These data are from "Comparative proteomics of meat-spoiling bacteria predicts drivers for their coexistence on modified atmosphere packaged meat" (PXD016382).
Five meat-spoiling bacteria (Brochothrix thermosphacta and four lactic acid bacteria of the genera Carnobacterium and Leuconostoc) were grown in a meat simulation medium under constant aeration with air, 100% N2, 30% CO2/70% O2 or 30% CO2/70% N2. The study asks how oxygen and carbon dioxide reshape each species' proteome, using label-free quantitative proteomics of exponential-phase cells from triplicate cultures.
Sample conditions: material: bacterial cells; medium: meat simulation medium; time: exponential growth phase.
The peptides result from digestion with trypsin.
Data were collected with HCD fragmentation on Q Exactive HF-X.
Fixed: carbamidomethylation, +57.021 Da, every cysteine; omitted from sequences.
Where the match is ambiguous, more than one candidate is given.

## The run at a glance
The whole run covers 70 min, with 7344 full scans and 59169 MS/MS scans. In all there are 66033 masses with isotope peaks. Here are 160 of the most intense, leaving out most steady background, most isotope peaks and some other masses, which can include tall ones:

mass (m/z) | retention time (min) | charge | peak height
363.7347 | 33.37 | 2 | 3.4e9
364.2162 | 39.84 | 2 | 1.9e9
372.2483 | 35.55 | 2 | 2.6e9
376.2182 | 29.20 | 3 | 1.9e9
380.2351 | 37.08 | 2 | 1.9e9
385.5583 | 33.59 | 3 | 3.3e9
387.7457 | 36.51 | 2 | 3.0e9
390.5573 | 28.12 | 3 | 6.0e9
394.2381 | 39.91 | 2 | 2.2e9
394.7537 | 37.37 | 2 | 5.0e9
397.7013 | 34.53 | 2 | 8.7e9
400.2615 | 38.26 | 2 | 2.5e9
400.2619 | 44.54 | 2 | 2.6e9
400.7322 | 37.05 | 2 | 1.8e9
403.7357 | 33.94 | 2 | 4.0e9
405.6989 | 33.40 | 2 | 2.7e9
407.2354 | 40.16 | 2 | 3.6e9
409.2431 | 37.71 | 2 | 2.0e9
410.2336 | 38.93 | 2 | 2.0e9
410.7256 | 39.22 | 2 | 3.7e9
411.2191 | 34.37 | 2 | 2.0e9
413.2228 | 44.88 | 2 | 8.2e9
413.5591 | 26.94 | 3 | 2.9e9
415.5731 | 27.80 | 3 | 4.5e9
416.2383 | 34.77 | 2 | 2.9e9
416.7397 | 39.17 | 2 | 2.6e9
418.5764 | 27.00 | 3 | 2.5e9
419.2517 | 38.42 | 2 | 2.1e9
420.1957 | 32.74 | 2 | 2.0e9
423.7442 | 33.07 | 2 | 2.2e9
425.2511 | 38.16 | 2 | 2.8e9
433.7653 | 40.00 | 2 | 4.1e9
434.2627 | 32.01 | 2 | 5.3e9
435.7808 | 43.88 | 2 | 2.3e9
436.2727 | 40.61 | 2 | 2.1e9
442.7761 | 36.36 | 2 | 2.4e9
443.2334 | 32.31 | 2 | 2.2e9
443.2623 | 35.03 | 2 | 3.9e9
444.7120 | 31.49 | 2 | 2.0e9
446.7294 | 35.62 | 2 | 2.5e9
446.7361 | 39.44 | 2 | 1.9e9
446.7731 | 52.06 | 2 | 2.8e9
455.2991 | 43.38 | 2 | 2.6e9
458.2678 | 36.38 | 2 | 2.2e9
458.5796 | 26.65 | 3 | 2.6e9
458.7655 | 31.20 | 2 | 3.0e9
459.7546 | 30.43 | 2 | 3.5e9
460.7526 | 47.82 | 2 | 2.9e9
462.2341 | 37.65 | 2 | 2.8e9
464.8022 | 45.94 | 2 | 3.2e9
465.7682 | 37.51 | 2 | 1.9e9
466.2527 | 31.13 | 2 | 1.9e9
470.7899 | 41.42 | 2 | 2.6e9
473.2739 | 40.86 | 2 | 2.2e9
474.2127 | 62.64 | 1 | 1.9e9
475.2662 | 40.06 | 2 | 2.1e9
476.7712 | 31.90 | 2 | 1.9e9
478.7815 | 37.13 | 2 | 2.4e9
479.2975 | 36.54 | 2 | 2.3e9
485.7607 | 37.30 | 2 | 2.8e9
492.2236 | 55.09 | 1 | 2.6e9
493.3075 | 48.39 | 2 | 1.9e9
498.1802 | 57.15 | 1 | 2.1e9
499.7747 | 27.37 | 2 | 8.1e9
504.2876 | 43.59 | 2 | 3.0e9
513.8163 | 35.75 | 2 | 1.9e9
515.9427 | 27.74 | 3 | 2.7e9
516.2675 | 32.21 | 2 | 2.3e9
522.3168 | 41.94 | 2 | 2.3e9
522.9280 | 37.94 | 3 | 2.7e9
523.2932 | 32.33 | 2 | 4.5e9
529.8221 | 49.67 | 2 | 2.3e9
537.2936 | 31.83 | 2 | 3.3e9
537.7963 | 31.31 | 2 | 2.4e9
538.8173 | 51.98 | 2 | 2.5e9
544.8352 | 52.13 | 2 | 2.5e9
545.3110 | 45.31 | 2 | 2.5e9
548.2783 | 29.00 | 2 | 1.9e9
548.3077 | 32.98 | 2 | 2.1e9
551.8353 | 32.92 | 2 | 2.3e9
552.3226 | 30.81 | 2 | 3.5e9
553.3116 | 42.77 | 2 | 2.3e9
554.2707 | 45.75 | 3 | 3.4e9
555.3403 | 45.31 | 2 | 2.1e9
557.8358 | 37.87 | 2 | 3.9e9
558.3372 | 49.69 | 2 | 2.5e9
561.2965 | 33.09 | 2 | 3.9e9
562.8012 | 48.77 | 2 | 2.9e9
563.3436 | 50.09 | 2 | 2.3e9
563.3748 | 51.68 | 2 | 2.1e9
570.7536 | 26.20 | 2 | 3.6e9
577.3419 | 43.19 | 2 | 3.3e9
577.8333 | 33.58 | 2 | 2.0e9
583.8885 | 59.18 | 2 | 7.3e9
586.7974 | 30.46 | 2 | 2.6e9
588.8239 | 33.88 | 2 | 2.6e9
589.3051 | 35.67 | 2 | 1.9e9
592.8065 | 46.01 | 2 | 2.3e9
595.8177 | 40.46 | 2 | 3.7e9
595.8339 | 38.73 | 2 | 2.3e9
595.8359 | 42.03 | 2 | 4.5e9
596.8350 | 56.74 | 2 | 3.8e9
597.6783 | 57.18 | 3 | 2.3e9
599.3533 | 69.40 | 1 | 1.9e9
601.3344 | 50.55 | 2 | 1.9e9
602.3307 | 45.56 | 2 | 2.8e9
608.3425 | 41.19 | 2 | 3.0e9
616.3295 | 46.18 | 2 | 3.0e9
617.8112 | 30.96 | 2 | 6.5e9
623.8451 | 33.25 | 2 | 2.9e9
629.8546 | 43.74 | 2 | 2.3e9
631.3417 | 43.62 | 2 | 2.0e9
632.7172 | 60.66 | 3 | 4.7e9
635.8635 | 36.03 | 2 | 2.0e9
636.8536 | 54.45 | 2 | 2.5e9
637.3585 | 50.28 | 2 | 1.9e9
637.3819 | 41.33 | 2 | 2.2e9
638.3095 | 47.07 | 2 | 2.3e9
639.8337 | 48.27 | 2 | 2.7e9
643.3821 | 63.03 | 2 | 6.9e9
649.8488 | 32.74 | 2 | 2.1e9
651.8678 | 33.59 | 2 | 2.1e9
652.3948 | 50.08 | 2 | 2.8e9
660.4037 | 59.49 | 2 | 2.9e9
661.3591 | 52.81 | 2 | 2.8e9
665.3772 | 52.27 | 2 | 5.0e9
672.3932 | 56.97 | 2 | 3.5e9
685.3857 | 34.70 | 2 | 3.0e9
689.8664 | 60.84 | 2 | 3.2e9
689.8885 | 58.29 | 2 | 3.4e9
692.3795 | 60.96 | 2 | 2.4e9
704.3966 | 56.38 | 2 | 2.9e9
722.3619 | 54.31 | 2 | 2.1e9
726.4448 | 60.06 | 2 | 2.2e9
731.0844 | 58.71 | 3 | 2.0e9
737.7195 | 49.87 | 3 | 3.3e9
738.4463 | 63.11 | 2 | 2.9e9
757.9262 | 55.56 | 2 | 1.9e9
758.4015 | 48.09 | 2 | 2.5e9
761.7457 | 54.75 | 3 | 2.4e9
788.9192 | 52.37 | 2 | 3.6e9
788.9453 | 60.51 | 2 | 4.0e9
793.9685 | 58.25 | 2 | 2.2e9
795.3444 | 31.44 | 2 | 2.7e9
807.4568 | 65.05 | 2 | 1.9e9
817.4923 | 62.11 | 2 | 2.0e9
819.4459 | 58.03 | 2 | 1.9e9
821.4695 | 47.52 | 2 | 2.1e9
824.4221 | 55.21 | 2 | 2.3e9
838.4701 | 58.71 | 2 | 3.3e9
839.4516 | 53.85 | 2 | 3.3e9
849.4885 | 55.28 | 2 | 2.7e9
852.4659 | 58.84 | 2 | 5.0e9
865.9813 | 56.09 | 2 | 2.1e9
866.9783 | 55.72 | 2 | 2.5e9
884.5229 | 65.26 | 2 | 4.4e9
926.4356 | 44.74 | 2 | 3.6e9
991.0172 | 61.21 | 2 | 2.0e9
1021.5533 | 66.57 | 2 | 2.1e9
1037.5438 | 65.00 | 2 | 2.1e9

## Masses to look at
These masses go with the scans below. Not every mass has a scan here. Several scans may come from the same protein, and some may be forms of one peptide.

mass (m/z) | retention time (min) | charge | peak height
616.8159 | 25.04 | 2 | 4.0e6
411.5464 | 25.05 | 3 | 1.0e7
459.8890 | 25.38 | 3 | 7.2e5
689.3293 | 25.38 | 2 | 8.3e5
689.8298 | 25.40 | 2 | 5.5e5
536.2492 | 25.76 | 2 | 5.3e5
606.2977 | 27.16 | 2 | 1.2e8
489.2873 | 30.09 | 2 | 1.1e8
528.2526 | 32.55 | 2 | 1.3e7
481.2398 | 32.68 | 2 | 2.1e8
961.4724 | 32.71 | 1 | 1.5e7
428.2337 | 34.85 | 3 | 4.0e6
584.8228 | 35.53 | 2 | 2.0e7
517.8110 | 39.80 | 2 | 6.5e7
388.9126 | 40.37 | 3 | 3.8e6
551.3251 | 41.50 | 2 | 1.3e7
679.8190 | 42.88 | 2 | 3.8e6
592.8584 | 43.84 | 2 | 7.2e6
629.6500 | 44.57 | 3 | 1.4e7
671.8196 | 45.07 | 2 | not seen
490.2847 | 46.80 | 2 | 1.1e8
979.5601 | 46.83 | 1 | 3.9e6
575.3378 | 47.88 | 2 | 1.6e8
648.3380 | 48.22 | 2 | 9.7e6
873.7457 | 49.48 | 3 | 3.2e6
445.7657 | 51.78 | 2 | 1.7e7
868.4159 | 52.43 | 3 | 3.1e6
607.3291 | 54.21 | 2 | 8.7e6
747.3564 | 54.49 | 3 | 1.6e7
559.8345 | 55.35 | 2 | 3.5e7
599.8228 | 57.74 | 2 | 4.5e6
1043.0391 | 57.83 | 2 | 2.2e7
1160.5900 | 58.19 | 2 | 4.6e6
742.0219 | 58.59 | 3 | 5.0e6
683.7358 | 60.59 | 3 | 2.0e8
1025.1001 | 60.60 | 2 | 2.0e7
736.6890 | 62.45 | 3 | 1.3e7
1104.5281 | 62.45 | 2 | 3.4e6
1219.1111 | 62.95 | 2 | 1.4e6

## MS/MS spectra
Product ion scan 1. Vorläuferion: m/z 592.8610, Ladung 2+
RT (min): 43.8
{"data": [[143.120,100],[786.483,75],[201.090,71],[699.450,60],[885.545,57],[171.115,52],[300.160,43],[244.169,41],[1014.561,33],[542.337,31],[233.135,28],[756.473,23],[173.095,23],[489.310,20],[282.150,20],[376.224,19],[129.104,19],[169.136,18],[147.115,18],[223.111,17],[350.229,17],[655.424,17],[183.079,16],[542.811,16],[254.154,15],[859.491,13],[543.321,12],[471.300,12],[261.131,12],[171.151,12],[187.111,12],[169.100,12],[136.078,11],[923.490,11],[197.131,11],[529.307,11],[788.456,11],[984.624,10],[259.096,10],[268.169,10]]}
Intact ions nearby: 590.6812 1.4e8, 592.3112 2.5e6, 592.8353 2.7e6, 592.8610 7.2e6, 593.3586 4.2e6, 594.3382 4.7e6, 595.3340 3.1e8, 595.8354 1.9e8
Marked peaks: 147.12 y1 +K, 376.22 y4 +GAT, 489.31 y5 +I, 699.45 y7 +PI, 350.23 y7^2, 786.48 y8 +S, 885.55 y9 +V, 984.62 y10 +V, 201.09 b2 +EA, 300.16 b3 +V, 129.10 y1-18, 471.30 y5-18, 183.08 b2-18, 282.15 b3-18, 173.10 a2, 143.12 int(AV-28), 169.10 int(VS-18), 171.12 int(AV), 187.11 int(VS)
Best candidate: EAVVSPIIGATK
Estimated probability: 90%

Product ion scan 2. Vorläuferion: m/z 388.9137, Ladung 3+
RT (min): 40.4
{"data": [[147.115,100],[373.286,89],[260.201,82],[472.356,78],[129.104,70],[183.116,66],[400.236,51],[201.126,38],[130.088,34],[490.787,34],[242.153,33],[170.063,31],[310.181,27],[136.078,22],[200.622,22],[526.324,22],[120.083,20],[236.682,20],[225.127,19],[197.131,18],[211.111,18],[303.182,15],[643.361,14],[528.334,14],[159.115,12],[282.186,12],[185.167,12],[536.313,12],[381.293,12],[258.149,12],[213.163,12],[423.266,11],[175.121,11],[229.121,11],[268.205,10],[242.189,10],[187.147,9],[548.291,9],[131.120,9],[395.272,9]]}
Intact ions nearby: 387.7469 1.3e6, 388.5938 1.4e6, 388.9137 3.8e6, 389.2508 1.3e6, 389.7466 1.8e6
Marked peaks: 175.12 y1 +R, 303.18 y3 +AG, 400.24 y4 +P, 200.62 y4^2, 528.33 y5 +K, 643.36 y6 +D, 526.32 y10^2, 213.16 b2 +LV, 423.27 b8-17^2, 185.17 a2, 268.21 a3
Best candidate: LVT(-h2o)LLDKPAGR
Estimated probability: 85%

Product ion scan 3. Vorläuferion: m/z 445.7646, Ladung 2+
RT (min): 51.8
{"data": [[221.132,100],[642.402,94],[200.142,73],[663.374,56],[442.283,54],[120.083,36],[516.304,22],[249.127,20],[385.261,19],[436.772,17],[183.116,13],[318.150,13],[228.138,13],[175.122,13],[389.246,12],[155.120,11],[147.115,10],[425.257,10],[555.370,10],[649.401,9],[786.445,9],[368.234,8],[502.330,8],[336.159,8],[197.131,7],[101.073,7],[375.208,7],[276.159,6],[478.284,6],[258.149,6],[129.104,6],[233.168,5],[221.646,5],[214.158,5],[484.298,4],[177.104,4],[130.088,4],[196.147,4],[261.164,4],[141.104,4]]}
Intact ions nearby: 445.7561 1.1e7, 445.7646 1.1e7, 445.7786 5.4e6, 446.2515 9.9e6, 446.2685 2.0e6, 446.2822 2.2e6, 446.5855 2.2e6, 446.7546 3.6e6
Marked peaks: 175.12 y1 +R, 442.28 y4 +PGL, 221.65 y4^2, 555.37 y5 +L, 642.40 y6 +S, 249.13 b2 +TF, 336.16 b3 +S, 425.26 y4-17, 318.15 b3-18, 221.13 a2, 120.08 F immonium
Best candidate: TFSLPGLR
Estimated probability: 98%
Another precursor seems to contribute: NLFMPIR (2+, m/z 445.76): 228.14 b2, 375.21 b3, 385.26 y3, 516.30 y4, 663.37 y5

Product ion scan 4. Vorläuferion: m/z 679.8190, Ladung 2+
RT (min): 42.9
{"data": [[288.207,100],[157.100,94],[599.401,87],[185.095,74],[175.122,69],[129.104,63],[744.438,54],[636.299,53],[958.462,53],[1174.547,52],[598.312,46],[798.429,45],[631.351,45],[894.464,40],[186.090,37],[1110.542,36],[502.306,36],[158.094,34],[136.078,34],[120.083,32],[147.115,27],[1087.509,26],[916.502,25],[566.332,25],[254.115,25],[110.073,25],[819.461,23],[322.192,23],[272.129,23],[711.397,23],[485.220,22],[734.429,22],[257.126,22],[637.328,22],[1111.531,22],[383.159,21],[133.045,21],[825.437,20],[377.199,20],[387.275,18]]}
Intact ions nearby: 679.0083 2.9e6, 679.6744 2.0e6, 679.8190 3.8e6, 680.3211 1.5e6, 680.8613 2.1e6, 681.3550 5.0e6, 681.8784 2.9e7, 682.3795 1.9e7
Marked peaks: 175.12 y1 +R, 485.22 y3 +M(ox)Y, 598.31 y4 +L, 711.40 y5 +I, 798.43 y6 +S, 958.46 y7 +C, 1087.51 y8 +E, 1174.55 y9 +S, 636.30 y10^2 +P, 185.10 b2 +SP, 272.13 b3 +S, 158.09 y1-17, 734.43 y6-64, 894.46 y7-64, 1110.54 y9-64, 254.12 b3-18, 383.16 b4-18, 157.10 a2, 133.05 C(cam) immonium, 136.08 Y immonium
Best candidate: SPSECSILM(ox)YR
Estimated probability: 99%
Another precursor seems to contribute: KADLNTSNDNAM(ox)LEDVIR (3+, m/z 679.01): 288.21 y2, 387.28 y3, 502.31 y4, 631.35 y5, 744.44 y6

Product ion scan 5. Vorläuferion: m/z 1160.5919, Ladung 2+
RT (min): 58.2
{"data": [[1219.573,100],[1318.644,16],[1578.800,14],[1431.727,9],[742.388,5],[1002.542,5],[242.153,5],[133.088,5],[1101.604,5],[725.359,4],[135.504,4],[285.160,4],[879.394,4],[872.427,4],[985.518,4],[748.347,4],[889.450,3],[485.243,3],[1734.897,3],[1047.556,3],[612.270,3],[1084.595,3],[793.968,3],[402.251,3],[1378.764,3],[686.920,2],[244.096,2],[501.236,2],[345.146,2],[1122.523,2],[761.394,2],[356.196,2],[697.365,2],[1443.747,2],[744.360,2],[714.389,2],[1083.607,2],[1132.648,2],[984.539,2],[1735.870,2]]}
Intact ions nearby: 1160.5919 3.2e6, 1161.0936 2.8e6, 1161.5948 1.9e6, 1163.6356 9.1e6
Marked peaks: 402.25 y4, 748.35 y7 +GCE, 879.39 y8 +M, 1122.52 y11 +GSV, 1219.57 y12 +P, 1318.64 y13 +V, 1431.73 y14 +L, 1578.80 y15 +F, 1734.90 y17 +GV, 242.15 b2 +LQ, 356.20 b3 +N, 485.24 b4 +E, 742.39 b7 +TGV, 889.45 b8 +F, 1002.54 b9 +L, 1101.60 b10 +V, 725.36 b7-17, 872.43 b8-17, 984.54 b9-18, 985.52 b9-17, 1083.61 b10-18, 1084.60 b10-17, 714.39 a7, 244.10 int(NE), 345.15 int(NET)
Best candidate: LQNETGVFLVPGSVMGCEGGLR
Estimated probability: 99%

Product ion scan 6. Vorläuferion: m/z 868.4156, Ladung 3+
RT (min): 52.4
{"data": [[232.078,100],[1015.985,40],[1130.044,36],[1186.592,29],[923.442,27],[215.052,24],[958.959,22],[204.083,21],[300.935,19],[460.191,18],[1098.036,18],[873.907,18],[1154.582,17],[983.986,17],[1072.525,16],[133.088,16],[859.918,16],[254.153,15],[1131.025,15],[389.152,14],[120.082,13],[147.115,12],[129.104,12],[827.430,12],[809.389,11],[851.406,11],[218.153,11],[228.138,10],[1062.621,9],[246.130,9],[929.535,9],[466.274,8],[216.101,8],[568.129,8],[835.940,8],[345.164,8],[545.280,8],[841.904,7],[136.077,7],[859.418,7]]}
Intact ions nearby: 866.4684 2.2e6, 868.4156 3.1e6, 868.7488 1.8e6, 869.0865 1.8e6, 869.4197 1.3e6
Marked peaks: 147.12 y1 +K, 218.15 y2 +A, 466.27 y4 +TF, 809.39 y13^2, 873.91 y14^2 +E, 923.44 y15^2 +V, 958.96 y16^2 +A, 1015.99 y17^2 +N, 1072.53 y18^2 +L, 1130.04 y19^2 +D, 1186.59 y20^2 +I, 232.08 b2 +AC, 345.16 b3 +I, 460.19 b4 +D, 129.10 y1-18, 841.90 y14-64^2, 983.99 y17-64^2, 1098.04 y19-64^2, 1154.58 y20-64^2, 204.08 a2, 228.14 int(LN), 389.15 int(CID), 120.08 F immonium
Best candidate: ACIDLNAVEFNRPM(ox)EETMTFAK
Estimated probability: 50%
Alternative assignments: ACIDLNAVEFNRPMEETM(ox)TFAK (prob. 45%)

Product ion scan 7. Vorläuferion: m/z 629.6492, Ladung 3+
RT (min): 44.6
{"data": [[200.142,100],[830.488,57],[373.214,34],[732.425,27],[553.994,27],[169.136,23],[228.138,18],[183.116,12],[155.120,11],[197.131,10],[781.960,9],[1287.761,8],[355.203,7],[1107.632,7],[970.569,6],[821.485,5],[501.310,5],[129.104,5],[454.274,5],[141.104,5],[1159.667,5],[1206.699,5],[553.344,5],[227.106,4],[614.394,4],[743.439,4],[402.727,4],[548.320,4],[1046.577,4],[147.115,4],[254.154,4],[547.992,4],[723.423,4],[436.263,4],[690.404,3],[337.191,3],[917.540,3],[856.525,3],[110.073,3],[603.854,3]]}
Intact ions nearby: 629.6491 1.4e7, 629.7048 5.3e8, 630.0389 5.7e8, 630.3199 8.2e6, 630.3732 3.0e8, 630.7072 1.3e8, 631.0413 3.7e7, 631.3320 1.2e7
Marked peaks: nothing assigned
Best candidate: unassigned

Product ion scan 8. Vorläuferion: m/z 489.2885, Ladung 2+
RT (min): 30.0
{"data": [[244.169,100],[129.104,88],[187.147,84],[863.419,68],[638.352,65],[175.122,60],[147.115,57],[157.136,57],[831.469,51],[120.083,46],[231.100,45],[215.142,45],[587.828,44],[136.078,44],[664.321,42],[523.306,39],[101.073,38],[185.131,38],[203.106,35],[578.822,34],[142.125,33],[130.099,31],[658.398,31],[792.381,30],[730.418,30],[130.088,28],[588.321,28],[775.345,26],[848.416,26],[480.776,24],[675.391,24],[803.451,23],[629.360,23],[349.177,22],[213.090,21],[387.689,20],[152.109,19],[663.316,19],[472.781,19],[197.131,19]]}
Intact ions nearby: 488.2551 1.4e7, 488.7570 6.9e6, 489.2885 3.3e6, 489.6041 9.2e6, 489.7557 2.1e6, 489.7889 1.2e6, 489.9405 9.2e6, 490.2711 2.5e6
Marked peaks: 175.12 y1 +R, 658.40 y5, 675.39 b5, 803.45 b6 +Q, 480.78 p-17^2, 136.08 Y immonium
Best candidate: YRELIQR
Estimated probability: 90%

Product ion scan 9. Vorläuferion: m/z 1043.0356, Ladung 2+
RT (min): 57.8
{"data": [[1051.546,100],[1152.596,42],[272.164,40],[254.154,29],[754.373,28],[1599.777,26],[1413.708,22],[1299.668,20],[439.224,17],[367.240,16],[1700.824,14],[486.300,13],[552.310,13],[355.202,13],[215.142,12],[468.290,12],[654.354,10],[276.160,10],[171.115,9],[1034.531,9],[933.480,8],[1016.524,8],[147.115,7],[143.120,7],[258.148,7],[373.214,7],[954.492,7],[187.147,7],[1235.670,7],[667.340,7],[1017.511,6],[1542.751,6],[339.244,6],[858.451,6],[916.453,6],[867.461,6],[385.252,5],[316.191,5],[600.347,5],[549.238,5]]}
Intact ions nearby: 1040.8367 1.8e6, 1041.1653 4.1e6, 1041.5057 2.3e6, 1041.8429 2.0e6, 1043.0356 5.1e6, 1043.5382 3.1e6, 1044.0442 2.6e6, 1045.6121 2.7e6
Marked peaks: 147.12 y1 +K, 276.16 y2 +E, 439.22 y3 +Y, 552.31 y4 +L, 667.34 y5 +D, 754.37 y6 +S, 867.46 y7 +I, 954.49 y8 +S, 1051.55 y9 +P, 1152.60 y10 +T, 1299.67 y11 +F, 1413.71 y12 +N, 1542.75 y13 +E, 1599.78 y14 +G, 1700.82 y15 +T, 171.12 b2 +GL, 272.16 b3 +T, 385.25 b4 +L, 486.30 b5 +T, 933.48 b9, 1034.53 b10 +T, 258.15 y2-18, 254.15 b3-18, 367.24 b4-18, 468.29 b5-18, 654.35 b7-18, 916.45 b9-17, 1016.52 b10-18, 1017.51 b10-17, 143.12 a2, 187.15 int(LT-28), 215.14 int(LT), 316.19 int(TLT), 373.21 int(TLTG)
Best candidate: GLTLTGENFTPSISDLYEK
Estimated probability: 99%

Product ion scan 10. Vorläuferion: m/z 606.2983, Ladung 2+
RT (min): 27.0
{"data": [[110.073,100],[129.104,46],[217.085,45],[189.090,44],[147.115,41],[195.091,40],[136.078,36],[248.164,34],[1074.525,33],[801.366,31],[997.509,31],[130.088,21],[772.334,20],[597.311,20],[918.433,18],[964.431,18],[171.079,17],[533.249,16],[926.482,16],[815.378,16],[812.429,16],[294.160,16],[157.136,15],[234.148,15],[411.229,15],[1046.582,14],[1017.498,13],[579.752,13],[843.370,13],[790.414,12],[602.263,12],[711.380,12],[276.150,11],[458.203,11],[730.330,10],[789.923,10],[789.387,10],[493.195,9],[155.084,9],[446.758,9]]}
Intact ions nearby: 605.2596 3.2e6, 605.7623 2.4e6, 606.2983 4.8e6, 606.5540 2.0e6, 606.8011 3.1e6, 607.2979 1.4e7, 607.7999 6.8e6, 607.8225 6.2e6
Marked peaks: 147.12 y1 +K, 248.16 y2 +T, 411.23 y3 +Y, 789.39 y7, 918.43 y8 +E, 1017.50 y9 +V, 1074.53 y10 +G, 195.09 b2 +HG, 294.16 b3 +V, 730.33 b7, 801.37 b8 +A, 964.43 b9 +Y, 129.10 y1-18, 130.09 y1-17, 276.15 b3-18, 110.07 H immonium, 136.08 Y immonium
Best candidate: HGVEGSYAYTK
Estimated probability: 99%

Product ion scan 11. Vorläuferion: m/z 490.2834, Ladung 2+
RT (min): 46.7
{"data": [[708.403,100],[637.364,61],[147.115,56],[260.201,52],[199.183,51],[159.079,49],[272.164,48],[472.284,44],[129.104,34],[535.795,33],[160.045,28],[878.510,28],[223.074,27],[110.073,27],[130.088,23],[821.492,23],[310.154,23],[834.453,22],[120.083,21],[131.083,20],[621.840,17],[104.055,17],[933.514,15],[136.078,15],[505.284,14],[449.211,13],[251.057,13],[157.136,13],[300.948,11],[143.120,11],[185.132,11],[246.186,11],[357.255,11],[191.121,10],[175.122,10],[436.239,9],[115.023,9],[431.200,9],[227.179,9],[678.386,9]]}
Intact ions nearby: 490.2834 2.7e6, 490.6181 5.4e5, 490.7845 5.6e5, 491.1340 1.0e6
Marked peaks: 147.12 y1 +K, 260.20 y2 +I, 637.36 y5 +FTE, 708.40 y6 +A, 821.49 y7 +L, 878.51 y8 +G, 159.08 b2 +TG, 272.16 b3 +L, 129.10 y1-18, 130.09 y1-17, 472.28 y4-18, 131.08 a2, 157.14 int(LA-28), 185.13 int(LA), 449.21 int(AFTE), 120.08 F immonium
Best candidate: TGLAFTEIK
Estimated probability: 99%

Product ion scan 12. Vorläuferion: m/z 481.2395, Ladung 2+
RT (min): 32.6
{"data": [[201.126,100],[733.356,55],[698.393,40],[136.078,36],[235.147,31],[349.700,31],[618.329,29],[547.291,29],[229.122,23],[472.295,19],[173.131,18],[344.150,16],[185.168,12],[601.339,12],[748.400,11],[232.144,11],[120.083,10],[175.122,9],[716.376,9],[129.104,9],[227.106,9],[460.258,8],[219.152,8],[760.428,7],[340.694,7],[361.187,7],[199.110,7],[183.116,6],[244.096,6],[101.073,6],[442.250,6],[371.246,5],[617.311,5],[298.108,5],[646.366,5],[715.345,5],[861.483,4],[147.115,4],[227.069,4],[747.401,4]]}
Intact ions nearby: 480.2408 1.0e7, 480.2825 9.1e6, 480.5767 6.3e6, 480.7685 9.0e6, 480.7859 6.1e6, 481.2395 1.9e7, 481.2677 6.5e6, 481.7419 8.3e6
Marked peaks: 175.12 y1 +R, 232.14 y2 +G, 361.19 y3 +E, 460.26 y4 +V, 547.29 y5 +S, 618.33 y6 +A, 733.36 y7 +D, 229.12 b2 +DL, 344.15 b3 +D, 442.25 y4-18, 715.35 y7-18, 201.13 a2
Best candidate: DLDASVEGR
Estimated probability: 99%

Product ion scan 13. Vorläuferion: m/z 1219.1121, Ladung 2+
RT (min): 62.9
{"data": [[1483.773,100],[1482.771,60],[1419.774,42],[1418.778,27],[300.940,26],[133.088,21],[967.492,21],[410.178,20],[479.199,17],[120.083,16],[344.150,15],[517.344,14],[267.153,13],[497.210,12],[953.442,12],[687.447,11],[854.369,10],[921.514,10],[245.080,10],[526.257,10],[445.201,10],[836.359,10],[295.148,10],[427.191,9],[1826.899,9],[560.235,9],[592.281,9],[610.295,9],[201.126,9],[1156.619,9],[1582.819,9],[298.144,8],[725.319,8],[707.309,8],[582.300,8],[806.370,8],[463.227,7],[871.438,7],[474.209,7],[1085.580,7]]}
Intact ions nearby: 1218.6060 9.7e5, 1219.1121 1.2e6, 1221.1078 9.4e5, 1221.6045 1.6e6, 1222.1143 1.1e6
Marked peaks: 517.34 y5, 687.45 y7 +GI, 921.51 y9 +SM(ox), 1482.77 y14, 295.15 b2 +FF, 410.18 b3 +D, 497.21 b4 +S, 610.30 b5 +I, 725.32 b6 +D, 854.37 b7 +E, 953.44 b8 +V, 1418.78 y14-64, 479.20 b4-18, 592.28 b5-18, 707.31 b6-18, 836.36 b7-18, 267.15 a2, 582.30 a5, 344.15 int(DEV), 445.20 int(SIDE), 463.23 int(FDSI), 120.08 F immonium, 1419.77 y14-64 iso1, 1483.77 y14 iso1
Best candidate: FFDSIDEVPTEAYSM(ox)GIGSILK with an M+2 precursor
Estimated probability: 90%

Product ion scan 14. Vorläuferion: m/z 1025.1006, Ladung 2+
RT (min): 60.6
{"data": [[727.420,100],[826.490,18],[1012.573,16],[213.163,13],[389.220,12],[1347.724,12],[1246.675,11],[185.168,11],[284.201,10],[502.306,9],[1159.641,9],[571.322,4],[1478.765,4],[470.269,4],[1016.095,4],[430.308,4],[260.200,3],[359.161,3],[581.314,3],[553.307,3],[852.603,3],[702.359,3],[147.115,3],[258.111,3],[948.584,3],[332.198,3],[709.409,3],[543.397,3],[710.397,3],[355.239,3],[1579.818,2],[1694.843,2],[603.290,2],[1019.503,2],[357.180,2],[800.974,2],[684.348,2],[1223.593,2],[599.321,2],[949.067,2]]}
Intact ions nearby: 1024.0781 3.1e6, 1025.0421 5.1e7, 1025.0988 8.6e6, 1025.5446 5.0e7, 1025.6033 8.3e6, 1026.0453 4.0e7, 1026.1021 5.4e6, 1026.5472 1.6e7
Marked peaks: 147.12 y1 +K, 260.20 y2 +L, 430.31 y4 +GI, 543.40 y5 +I, 852.60 y8 +PLV, 1016.10 p-18^2
Best candidate: ELTATYQDKFPLVIGILK
Estimated probability: 90%

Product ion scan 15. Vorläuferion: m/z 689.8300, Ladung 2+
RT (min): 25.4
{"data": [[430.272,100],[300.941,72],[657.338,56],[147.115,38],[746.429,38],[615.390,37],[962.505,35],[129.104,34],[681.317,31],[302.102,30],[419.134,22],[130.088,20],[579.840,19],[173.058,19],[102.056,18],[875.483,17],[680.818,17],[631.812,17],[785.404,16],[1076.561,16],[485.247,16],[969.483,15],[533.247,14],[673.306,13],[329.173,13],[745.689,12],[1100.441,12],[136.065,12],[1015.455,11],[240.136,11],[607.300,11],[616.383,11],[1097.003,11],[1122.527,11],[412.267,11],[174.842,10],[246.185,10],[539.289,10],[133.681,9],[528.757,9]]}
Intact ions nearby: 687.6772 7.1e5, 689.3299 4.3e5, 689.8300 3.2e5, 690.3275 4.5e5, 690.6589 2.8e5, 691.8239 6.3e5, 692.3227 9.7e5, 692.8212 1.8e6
Marked peaks: 147.12 y1 +K, 246.19 y2 +V, 430.27 y4 +PS, 615.39 y6 +GK, 746.43 y7 +M, 875.48 y8 +E, 962.51 y9 +S, 1076.56 y10 +N, 631.81 y12^2 +GE, 173.06 b2 +DG, 302.10 b3 +E, 129.10 y1-18, 130.09 y1-17, 412.27 y4-18, 680.82 p-17^2, 102.06 E immonium, 681.32 p-17^2 iso1
Best candidate: DGENSEMGKPSVK with an M+1 precursor
Estimated probability: 99%

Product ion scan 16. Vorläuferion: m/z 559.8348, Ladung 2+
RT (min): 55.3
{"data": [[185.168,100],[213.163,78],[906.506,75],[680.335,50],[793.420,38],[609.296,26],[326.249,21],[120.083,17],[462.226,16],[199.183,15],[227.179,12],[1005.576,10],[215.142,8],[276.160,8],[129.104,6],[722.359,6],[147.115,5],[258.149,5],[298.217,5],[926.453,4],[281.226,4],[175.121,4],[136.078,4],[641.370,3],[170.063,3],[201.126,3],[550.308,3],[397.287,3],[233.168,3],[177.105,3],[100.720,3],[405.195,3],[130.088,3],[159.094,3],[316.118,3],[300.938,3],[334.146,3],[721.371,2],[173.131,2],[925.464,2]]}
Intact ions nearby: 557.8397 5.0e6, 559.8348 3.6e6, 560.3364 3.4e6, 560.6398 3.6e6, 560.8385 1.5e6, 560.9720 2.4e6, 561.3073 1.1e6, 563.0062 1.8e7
Marked peaks: 147.12 y1 +K, 276.16 y2 +E, 462.23 y4 +GE, 609.30 y5 +F, 680.34 y6 +A, 793.42 y7 +L, 906.51 y8 +L, 1005.58 y9 +V, 213.16 b2 +IV, 326.25 b3 +L, 129.10 y1-18, 130.09 y1-17, 258.15 y2-18, 185.17 a2, 199.18 int(LL-28), 227.18 int(LL), 298.22 int(LLA), 316.12 int(GEE), 334.15 int(FGE), 397.29 int(VLLA), 120.08 F immonium
Best candidate: IVLLAFGEEK
Estimated probability: 99%

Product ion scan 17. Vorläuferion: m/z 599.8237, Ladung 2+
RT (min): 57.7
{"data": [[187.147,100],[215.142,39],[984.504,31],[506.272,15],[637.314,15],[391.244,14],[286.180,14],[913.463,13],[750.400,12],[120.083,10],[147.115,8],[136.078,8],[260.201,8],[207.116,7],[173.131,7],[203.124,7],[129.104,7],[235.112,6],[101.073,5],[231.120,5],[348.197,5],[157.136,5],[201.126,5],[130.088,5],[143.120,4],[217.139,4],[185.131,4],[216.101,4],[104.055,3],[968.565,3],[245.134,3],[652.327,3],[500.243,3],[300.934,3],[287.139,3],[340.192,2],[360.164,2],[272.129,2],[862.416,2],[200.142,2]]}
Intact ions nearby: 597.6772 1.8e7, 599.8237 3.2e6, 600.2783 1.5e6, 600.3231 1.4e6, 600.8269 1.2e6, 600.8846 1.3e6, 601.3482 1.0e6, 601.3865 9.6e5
Marked peaks: 147.12 y1 +K, 260.20 y2 +L, 391.24 y3 +M, 506.27 y4 +N(deam), 637.31 y5 +M, 750.40 y6 +L, 913.46 y7 +Y, 984.50 y8 +A, 215.14 b2 +TL, 286.18 b3 +A, 129.10 y1-18, 130.09 y1-17, 187.15 a2, 157.14 int(LA-28), 185.13 int(LA), 207.12 int(AY-28), 217.14 int(LM-28), 235.11 int(AY), 245.13 int(LM), 348.20 int(LAY), 360.16 int(LMN(deam)), 104.06 M immonium, 136.08 Y immonium
Best candidate: TLAYLMN(deam)MLK
Estimated probability: 99%

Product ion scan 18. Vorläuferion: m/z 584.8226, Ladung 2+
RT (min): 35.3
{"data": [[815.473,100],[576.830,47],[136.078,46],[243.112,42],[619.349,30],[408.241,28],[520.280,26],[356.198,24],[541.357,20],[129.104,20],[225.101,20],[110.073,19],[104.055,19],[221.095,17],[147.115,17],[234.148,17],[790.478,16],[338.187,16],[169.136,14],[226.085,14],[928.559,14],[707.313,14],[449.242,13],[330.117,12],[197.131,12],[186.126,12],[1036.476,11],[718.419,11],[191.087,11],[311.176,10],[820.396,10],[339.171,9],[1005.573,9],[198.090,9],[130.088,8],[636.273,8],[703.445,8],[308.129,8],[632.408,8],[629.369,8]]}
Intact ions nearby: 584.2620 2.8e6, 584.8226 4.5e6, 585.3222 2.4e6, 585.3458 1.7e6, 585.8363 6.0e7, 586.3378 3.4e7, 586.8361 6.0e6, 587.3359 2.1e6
Marked peaks: 147.12 y1 +K, 234.15 y2 +S, 632.41 y6, 703.45 y7 +A, 790.48 y8 +S, 1005.57 y11 +GSA, 221.10 b2 +YG, 308.13 b3 +S, 129.10 y1-18, 130.09 y1-17, 136.08 Y immonium
Best candidate: YGSASASIVVSK
Estimated probability: 99%

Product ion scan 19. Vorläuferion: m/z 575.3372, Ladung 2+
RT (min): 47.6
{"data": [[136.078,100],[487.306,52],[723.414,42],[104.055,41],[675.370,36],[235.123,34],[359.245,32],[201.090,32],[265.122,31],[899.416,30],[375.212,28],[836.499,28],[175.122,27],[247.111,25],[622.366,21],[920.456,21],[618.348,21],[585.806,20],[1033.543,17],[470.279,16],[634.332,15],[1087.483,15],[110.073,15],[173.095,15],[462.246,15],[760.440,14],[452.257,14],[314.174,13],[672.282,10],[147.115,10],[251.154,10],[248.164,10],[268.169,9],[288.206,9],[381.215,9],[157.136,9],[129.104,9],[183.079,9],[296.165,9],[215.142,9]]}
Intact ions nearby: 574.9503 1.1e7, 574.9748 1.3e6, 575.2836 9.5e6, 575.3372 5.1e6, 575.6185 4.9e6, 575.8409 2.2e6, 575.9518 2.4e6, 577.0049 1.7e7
Marked peaks: 147.12 y1 +K, 381.22 y3 +YA, 452.26 y4 +A, 622.37 y6 +AV, 723.41 y7 +T, 836.50 y8 +L, 201.09 b2 +EA, 314.17 b3 +I, 129.10 y1-18, 183.08 b2-18, 296.17 b3-18, 173.10 a2, 136.08 Y immonium
Best candidate: EAILTAVAYAK
Estimated probability: 99%
Another precursor seems to contribute: EYYPHLNMGMQAIR (3+, m/z 574.95): 175.12 y1, 288.21 y2, 359.25 y3, 487.31 y4, 618.35 y5, 675.37 y6, 920.46 y8, 1033.54 y9

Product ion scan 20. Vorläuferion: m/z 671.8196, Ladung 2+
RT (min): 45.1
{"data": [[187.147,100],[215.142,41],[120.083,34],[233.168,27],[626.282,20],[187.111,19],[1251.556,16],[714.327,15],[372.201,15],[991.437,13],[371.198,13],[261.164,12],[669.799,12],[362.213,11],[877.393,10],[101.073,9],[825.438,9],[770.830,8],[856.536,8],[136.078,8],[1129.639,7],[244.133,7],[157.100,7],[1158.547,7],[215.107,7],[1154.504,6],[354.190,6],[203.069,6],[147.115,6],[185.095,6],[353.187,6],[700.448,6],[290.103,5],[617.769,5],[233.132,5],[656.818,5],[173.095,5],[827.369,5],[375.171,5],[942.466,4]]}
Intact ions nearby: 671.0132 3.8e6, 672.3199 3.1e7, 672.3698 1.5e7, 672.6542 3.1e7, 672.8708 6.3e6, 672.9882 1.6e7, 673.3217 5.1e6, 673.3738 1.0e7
Against scan 4, this peptide measures about 16.00 Da lighter. Shared peaks include scan 4's b2. Shifted by that mass: that scan's y7 to 942.47, y9 to 1158.55.
Marked peaks: 942.47 y7, 1158.55 y9 +SE, 185.10 b2 +SP, 157.10 a2, 244.13 a3, 136.08 Y immonium
Best candidate: SPSECSILMYR
Estimated probability: 60%

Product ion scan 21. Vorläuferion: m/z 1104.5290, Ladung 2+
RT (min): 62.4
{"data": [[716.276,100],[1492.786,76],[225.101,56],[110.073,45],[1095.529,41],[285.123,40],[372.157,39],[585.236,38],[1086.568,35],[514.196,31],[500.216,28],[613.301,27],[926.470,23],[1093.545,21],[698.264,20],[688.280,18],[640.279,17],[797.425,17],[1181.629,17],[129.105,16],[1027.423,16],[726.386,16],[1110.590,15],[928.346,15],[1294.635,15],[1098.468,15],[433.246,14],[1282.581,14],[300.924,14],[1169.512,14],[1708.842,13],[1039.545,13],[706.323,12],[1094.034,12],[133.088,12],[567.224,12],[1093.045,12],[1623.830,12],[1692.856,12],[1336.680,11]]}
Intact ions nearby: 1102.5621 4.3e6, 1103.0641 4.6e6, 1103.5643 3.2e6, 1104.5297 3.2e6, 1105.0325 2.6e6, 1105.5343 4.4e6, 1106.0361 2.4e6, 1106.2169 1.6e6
Marked peaks: 285.12 y2 +HE, 372.16 y3 +S, 500.22 y4 +Q, 613.30 y5 +I, 726.39 y6 +L, 797.43 y7 +A, 926.47 y8 +E, 1039.55 y9 +I, 1110.59 y10 +A, 1181.63 y11 +A, 1492.79 y14 +PDV, 1623.83 y15 +M, 225.10 b2 +HS, 514.20 b5 +SSD, 585.24 b6 +A, 716.28 b7 +M, 1027.42 b10 +PDV, 1098.47 b11 +A, 1169.51 b12 +A, 1282.58 b13 +I, 706.32 b14^2 +E, 1708.84 b17 +ALI, 567.22 b6-18, 698.26 b7-18, 688.28 a7, 1095.53 p-18^2, 110.07 H immonium
Best candidate: HSSSDAMPDVAAIEALIQSHE
Estimated probability: 99%

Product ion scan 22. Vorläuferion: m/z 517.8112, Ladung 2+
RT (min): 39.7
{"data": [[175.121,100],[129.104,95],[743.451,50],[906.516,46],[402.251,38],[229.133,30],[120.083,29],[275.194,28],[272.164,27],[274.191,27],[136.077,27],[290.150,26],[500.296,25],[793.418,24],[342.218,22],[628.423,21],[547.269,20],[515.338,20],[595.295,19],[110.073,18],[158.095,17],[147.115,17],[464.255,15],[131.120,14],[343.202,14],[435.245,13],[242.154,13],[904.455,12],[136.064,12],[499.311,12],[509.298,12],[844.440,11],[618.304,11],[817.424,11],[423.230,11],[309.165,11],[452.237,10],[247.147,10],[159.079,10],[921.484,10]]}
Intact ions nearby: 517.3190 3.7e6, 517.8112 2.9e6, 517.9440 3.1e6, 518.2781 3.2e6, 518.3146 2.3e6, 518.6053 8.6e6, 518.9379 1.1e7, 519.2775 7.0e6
Marked peaks: 175.12 y1 +R, 402.25 y4 +AVG, 515.34 y5 +I, 628.42 y6 +L, 743.45 y7 +D, 906.52 y8 +Y, 158.10 y1-17, 509.30 p-17^2, 136.08 Y immonium
Best candidate: KYDLIAVGR
Estimated probability: 98%

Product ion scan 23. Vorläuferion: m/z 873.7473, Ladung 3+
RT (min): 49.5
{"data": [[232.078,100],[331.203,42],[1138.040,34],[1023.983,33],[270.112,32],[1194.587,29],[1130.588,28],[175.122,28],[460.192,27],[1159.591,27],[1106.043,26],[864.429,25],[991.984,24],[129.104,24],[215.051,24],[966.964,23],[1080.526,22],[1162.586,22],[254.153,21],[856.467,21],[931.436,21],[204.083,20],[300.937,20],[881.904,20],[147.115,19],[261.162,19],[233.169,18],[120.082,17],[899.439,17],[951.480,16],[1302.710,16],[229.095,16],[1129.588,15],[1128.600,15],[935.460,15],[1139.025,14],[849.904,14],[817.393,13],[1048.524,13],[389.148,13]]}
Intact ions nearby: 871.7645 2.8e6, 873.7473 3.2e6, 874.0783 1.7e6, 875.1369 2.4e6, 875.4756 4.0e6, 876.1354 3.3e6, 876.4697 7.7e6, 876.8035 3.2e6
Marked peaks: 147.12 y1 +K, 881.90 y14^2, 931.44 y15^2 +V, 966.96 y16^2 +A, 1023.98 y17^2 +N, 1080.53 y18^2 +L, 1138.04 y19^2 +D, 1194.59 y20^2 +I, 232.08 b2 +AC, 460.19 b4 +ID, 129.10 y1-18, 849.90 y14-64^2, 899.44 y15-64^2, 991.98 y17-64^2, 1048.52 y18-64^2, 1106.04 y19-64^2, 1162.59 y20-64^2, 204.08 a2, 120.08 F immonium
Best candidate: ACIDLNAVEFNRPM(ox)EETM(ox)TFAK
Estimated probability: 90%

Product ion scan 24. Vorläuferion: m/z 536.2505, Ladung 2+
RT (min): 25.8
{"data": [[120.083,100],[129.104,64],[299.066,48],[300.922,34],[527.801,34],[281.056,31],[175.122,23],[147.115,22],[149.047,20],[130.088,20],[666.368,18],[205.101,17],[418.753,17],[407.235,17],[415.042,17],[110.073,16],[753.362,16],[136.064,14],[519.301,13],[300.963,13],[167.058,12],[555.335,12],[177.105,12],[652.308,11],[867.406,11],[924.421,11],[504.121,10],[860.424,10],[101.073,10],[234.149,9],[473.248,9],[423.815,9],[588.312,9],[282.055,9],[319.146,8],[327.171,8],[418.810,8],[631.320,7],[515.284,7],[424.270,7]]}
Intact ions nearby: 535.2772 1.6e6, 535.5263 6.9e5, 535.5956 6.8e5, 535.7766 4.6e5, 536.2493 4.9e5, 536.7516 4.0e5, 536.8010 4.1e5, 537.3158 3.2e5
Marked peaks: 147.12 y1 +K, 234.15 y2 +S, 652.31 y6, 753.36 y7 +T, 867.41 y8 +N, 924.42 y9 +G, 205.10 b2 +FG, 319.15 b3 +N, 129.10 y1-18, 130.09 y1-17, 588.31 y6-64, 860.42 y9-64, 177.11 a2, 120.08 F immonium
Best candidate: FGNTGM(ox)DVSK
Estimated probability: 99%

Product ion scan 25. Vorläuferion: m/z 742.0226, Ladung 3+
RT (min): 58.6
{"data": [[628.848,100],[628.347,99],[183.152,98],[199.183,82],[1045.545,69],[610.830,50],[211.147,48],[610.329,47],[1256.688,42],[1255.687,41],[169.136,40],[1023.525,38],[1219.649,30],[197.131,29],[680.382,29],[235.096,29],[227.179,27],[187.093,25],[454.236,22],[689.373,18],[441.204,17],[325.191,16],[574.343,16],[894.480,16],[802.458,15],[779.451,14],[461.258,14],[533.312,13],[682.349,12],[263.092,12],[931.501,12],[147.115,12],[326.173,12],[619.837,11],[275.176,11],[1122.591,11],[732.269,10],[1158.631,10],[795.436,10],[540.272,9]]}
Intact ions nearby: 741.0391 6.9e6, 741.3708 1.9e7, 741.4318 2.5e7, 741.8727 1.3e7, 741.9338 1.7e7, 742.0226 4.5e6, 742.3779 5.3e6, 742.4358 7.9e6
Marked peaks: 732.27 b7
Best candidate: HSSSDAM(ox)PDVAAIEALIQSHE
Estimated probability: 60%

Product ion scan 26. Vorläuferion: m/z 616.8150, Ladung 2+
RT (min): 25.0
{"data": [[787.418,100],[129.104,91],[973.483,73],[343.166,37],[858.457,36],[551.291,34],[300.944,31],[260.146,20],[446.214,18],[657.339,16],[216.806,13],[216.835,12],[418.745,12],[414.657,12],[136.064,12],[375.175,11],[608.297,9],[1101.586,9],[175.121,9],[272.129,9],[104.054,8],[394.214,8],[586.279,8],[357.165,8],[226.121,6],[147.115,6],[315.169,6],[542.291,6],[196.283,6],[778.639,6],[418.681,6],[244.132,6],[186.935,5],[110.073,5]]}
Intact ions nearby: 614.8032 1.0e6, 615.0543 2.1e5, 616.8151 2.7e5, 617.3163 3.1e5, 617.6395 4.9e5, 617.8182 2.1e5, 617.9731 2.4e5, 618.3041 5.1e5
Marked peaks: 175.12 y1 +R, 787.42 y8, 394.21 y8^2, 858.46 y9 +A, 973.48 y10 +D, 1101.59 y11 +K, 551.29 y11^2, 260.15 b2 +MK, 375.18 b3 +D, 446.21 b4 +A, 542.29 y11-18^2, 357.17 b3-18, 608.30 p-17^2, 244.13 int(KD), 315.17 int(KDA), 104.05 M immonium
Best candidate: MKDAPNSGGLSR
Estimated probability: 90%

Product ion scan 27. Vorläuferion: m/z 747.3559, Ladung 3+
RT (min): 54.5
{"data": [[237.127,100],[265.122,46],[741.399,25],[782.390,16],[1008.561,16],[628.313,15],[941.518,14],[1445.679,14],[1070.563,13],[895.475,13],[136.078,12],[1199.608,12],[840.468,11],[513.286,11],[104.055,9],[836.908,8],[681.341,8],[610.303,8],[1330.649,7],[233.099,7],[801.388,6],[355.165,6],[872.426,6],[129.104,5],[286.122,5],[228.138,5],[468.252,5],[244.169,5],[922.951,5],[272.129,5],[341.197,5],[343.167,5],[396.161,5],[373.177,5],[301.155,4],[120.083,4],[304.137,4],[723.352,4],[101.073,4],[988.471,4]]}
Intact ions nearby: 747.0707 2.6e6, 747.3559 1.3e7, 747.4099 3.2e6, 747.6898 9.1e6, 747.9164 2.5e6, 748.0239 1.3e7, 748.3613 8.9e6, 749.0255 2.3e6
Marked peaks: 341.20 y3 +GHK, 513.29 y5 +TA, 628.31 y6 +D, 741.40 y7 +L, 840.47 y8 +V, 941.52 y9 +T, 1070.56 y10 +E, 1199.61 y11 +E, 1330.65 y12 +M, 1445.68 y13 +D, 801.39 y15^2 +GV, 836.91 y16^2 +A, 872.43 y17^2 +A, 922.95 y18^2 +T, 988.47 y19^2 +M, 265.12 b2 +TY, 396.16 b3 +M, 129.10 y1-18, 610.30 y6-18, 237.13 a2, 228.14 int(AGV), 233.10 int(MT), 272.13 int(GVD), 301.16 int(TAAG), 304.14 int(MTA), 343.17 int(AGVD), 104.06 M immonium, 136.08 Y immonium
Best candidate: TYMTAAGVDMEETVLDTAGHK
Estimated probability: 99%

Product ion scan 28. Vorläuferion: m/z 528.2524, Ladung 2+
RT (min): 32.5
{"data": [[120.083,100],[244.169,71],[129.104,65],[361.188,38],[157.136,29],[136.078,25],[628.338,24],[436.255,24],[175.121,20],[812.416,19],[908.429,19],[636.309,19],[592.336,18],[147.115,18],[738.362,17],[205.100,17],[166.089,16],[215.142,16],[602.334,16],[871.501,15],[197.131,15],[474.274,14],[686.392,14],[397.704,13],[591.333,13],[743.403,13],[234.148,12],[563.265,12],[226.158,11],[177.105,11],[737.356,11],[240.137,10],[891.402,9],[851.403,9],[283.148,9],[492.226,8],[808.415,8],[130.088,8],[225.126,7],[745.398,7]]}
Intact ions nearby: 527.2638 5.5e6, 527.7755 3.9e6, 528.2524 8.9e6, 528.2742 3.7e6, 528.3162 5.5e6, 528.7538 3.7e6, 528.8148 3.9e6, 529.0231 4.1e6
Relative to scan 24, the neutral mass is about 16.00 Da lighter. Shared peaks include scan 24's b2, y1 and y2. Moved by the same mass: scan 24's y6 to 636.31, y7 to 737.36, y8 to 851.40, y9 to 908.43.
Marked peaks: 147.12 y1 +K, 234.15 y2 +S, 636.31 y6, 737.36 y7 +T, 851.40 y8 +N, 908.43 y9 +G, 205.10 b2 +FG, 129.10 y1-18, 130.09 y1-17, 891.40 y9-17, 177.11 a2, 120.08 F immonium
Best candidate: FGNTGMDVSK
Estimated probability: 99%

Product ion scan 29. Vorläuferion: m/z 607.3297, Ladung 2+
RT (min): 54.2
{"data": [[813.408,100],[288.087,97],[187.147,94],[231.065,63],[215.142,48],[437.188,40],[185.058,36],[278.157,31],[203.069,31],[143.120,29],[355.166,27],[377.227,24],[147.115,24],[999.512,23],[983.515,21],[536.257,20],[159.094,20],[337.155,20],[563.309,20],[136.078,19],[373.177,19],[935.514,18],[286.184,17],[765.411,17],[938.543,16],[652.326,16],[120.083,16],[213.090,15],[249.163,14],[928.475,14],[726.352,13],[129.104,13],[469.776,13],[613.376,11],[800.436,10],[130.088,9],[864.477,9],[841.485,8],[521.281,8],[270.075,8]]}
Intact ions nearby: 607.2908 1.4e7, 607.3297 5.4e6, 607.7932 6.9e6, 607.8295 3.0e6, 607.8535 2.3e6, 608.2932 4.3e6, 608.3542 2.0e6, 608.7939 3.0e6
Against scan 17, this peptide measures about 15.01 Da heavier. Shared peaks include scan 17's b2, b3 and y1. Shifted by that mass: scan 17's y4 to 521.28, y5 to 652.33, y6 to 765.41, y7 to 928.48, y8 to 999.51.
Marked peaks: 147.12 y1 +K, 521.28 y4 +NM(ox)L, 652.33 y5 +M, 765.41 y6 +L, 928.48 y7 +Y, 999.51 y8 +A, 215.14 b2 +TL, 286.18 b3 +A, 129.10 y1-18, 130.09 y1-17, 864.48 y7-64, 935.51 y8-64, 187.15 a2, 136.08 Y immonium
Best candidate: TLAYLMNM(ox)LK
Estimated probability: 95%
Another precursor seems to contribute: DDGISYWVMK (2+, m/z 607.29): 231.07 b2, 278.16 y2, 288.09 b3, 377.23 y3, 563.31 y4, 813.41 y6, 983.52 y8

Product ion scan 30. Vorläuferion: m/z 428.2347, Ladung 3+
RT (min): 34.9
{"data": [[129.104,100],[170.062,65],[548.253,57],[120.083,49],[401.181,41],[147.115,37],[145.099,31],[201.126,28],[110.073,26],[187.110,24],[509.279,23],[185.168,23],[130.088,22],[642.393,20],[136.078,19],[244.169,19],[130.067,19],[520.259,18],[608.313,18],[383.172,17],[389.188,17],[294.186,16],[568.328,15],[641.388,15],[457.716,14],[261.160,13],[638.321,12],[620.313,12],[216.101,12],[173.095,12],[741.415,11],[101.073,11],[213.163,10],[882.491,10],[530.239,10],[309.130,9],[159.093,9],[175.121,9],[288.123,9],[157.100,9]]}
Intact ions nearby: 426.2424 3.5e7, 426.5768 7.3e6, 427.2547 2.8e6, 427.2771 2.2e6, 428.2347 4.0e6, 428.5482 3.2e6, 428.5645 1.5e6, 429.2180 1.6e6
Marked peaks: 147.12 y1 +K, 568.33 y5, 882.49 y8 +NSL, 173.10 b2 +TA, 288.12 b3 +D, 129.10 y1-18, 130.09 y1-17, 145.10 a2, 110.07 H immonium
Best candidate: TADINSLNGHLK
Estimated probability: 85%

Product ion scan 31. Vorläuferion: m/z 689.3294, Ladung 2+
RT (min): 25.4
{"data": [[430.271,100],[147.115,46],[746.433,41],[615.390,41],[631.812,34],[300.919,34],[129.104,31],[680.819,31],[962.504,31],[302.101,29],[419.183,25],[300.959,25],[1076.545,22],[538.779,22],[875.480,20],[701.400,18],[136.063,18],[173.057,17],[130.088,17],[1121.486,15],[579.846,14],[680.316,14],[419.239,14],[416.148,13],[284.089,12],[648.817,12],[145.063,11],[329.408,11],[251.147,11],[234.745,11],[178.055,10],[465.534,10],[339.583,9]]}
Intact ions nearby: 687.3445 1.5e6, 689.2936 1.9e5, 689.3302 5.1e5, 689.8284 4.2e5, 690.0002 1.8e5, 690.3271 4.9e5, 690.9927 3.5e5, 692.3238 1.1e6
Marked peaks: 147.12 y1 +K, 430.27 y4 +PSV, 615.39 y6 +GK, 746.43 y7 +M, 875.48 y8 +E, 962.50 y9 +S, 1076.55 y10 +N, 538.78 y10^2, 631.81 y12^2 +GE, 173.06 b2 +DG, 302.10 b3 +E, 416.15 b4 +N, 129.10 y1-18, 130.09 y1-17, 284.09 b3-18, 145.06 a2, 680.32 p-18^2, 680.82 p-17^2
Best candidate: DGENSEMGKPSVK
Estimated probability: 99%

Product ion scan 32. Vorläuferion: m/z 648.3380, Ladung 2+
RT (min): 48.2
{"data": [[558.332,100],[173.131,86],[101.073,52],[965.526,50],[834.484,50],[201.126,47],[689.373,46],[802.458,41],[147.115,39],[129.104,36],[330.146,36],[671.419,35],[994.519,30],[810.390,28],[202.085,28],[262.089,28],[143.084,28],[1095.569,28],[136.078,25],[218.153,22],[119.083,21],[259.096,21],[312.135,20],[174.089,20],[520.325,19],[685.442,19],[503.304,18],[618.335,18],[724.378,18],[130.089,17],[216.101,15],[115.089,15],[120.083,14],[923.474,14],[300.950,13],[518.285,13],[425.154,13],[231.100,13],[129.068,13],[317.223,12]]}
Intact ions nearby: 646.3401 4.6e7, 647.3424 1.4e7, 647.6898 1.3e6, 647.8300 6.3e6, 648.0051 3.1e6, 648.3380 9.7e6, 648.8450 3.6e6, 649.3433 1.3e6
Marked peaks: 147.12 y1 +K, 218.15 y2 +A, 317.22 y3 +V, 503.30 y4 +W, 618.34 y5 +D, 689.37 y6 +A, 802.46 y7 +L, 965.53 y8 +Y, 202.09 b2 +NS, 330.15 b3 +Q, 129.10 y1-18, 130.09 y1-17, 201.13 y2-17, 312.14 b3-18, 174.09 a2, 101.07 Q immonium, 136.08 Y immonium
Best candidate: NSQYLADWVAK with an M+1 precursor
Estimated probability: 99%

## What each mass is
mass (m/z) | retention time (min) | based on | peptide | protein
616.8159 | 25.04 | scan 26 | MKDAPNSGGLSR | Aldo/keto reductase (A0A1D2KZR4)
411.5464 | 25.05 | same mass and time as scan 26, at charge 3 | MKDAPNSGGLSR | Aldo/keto reductase (A0A1D2KZR4)
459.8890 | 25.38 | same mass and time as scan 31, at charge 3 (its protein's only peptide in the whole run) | DGENSEMGKPSVK | Malate transporter (A0A1D2LY35) (rests on one peptide)
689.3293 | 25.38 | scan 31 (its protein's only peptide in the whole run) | DGENSEMGKPSVK | Malate transporter (A0A1D2LY35) (rests on one peptide)
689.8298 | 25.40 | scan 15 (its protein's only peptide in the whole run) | DGENSEMGKPSVK with an M+1 precursor | Malate transporter (A0A1D2LY35) (rests on one peptide)
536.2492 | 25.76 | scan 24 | FGNTGM(ox)DVSK | Aldo/keto reductase (A0A1D2KZR4)
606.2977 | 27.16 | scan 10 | HGVEGSYAYTK | iolC
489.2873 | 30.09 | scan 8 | YRELIQR | rpsO
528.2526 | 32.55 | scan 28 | FGNTGMDVSK | Aldo/keto reductase (A0A1D2KZR4)
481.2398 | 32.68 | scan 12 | DLDASVEGR | hpt
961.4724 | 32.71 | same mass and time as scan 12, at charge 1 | DLDASVEGR | hpt
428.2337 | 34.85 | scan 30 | TADINSLNGHLK | rpsO
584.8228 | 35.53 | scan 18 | YGSASASIVVSK | iolC
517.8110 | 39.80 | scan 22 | KYDLIAVGR | iolC
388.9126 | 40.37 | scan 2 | LVT(-h2o)LLDKPAGR | hpt
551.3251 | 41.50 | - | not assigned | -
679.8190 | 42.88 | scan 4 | SPSECSILM(ox)YR | iolC
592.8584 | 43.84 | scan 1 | EAVVSPIIGATK | Aldo/keto reductase (A0A1D2KZR4)
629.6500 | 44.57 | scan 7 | not assigned | -
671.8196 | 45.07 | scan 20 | SPSECSILMYR (uncertain) | iolC, if the peptide is right
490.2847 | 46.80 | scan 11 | TGLAFTEIK | iolC
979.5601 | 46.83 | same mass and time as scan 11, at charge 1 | TGLAFTEIK | iolC
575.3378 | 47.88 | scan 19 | EAILTAVAYAK | iolC
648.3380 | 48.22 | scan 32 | NSQYLADWVAK with an M+1 precursor | Aminotransferase (A0A2X0S2I4)
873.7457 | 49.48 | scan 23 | ACIDLNAVEFNRPM(ox)EETM(ox)TFAK | iolC
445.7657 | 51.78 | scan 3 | TFSLPGLR | Aminotransferase (A0A2X0S2I4)
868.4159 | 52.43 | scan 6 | ACIDLNAVEFNRPM(ox)EETMTFAK (site uncertain) | iolC
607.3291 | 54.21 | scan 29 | TLAYLMNM(ox)LK | hpt
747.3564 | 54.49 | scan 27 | TYMTAAGVDMEETVLDTAGHK | iolC
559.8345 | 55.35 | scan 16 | IVLLAFGEEK | nagB
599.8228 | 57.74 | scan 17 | TLAYLMN(deam)MLK | hpt
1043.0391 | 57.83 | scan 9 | GLTLTGENFTPSISDLYEK | Aminotransferase (A0A2X0S2I4)
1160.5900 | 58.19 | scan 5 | LQNETGVFLVPGSVMGCEGGLR | Aminotransferase (A0A2X0S2I4)
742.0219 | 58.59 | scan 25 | HSSSDAM(ox)PDVAAIEALIQSHE (uncertain) | iolC, if the peptide is right
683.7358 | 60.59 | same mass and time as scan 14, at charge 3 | ELTATYQDKFPLVIGILK | hpt
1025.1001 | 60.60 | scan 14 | ELTATYQDKFPLVIGILK | hpt
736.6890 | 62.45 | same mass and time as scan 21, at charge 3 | HSSSDAMPDVAAIEALIQSHE | iolC
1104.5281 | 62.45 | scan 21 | HSSSDAMPDVAAIEALIQSHE | iolC
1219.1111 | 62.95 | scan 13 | FFDSIDEVPTEAYSM(ox)GIGSILK with an M+2 precursor | nagB

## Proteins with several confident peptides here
- Scans 1, 24, 26 and 28: 3 peptides of Aldo/keto reductase (CNY62_11920, A0A1D2KZR4). These scans cover residues 6-15, 93-104 and 279-290 of its 326 residues.
- Scans 2, 12, 14, 17 and 29: 4 peptides of Hypoxanthine phosphoribosyltransferase (hpt, A0A1D2L0M0). These scans cover residues 25-42, 84-92, 106-115 and 124-134 of its 179 residues.
- Scans 3, 5, 9 and 32: 4 peptides of Aminotransferase (BTBSAS_250014, A0A2X0S2I4). These scans cover residues 196-214, 224-231, 285-295 and 327-348 of its 373 residues.
- Scans 4, 6, 10, 11, 18, 19, 21, 22, 23 and 27: 9 peptides of 5-dehydro-2-deoxygluconokinase (iolC, A0A1D2KH85). These scans cover residues 10-40, 77-117, 155-165, 239-249 and 293-325 of its 325 residues. Scans 20 and 25 may belong here too.
- Scans 8 and 30: 2 peptides of Small ribosomal subunit protein uS15 (rpsO, A0A1D2JQP6). These scans cover residues 33-44 and 78-84 of its 89 residues.
- Scans 13 and 16: 2 peptides of Glucosamine-6-phosphate deaminase (nagB, A0A1D2KWV1). These scans cover residues 161-182 and 186-195 of its 236 residues.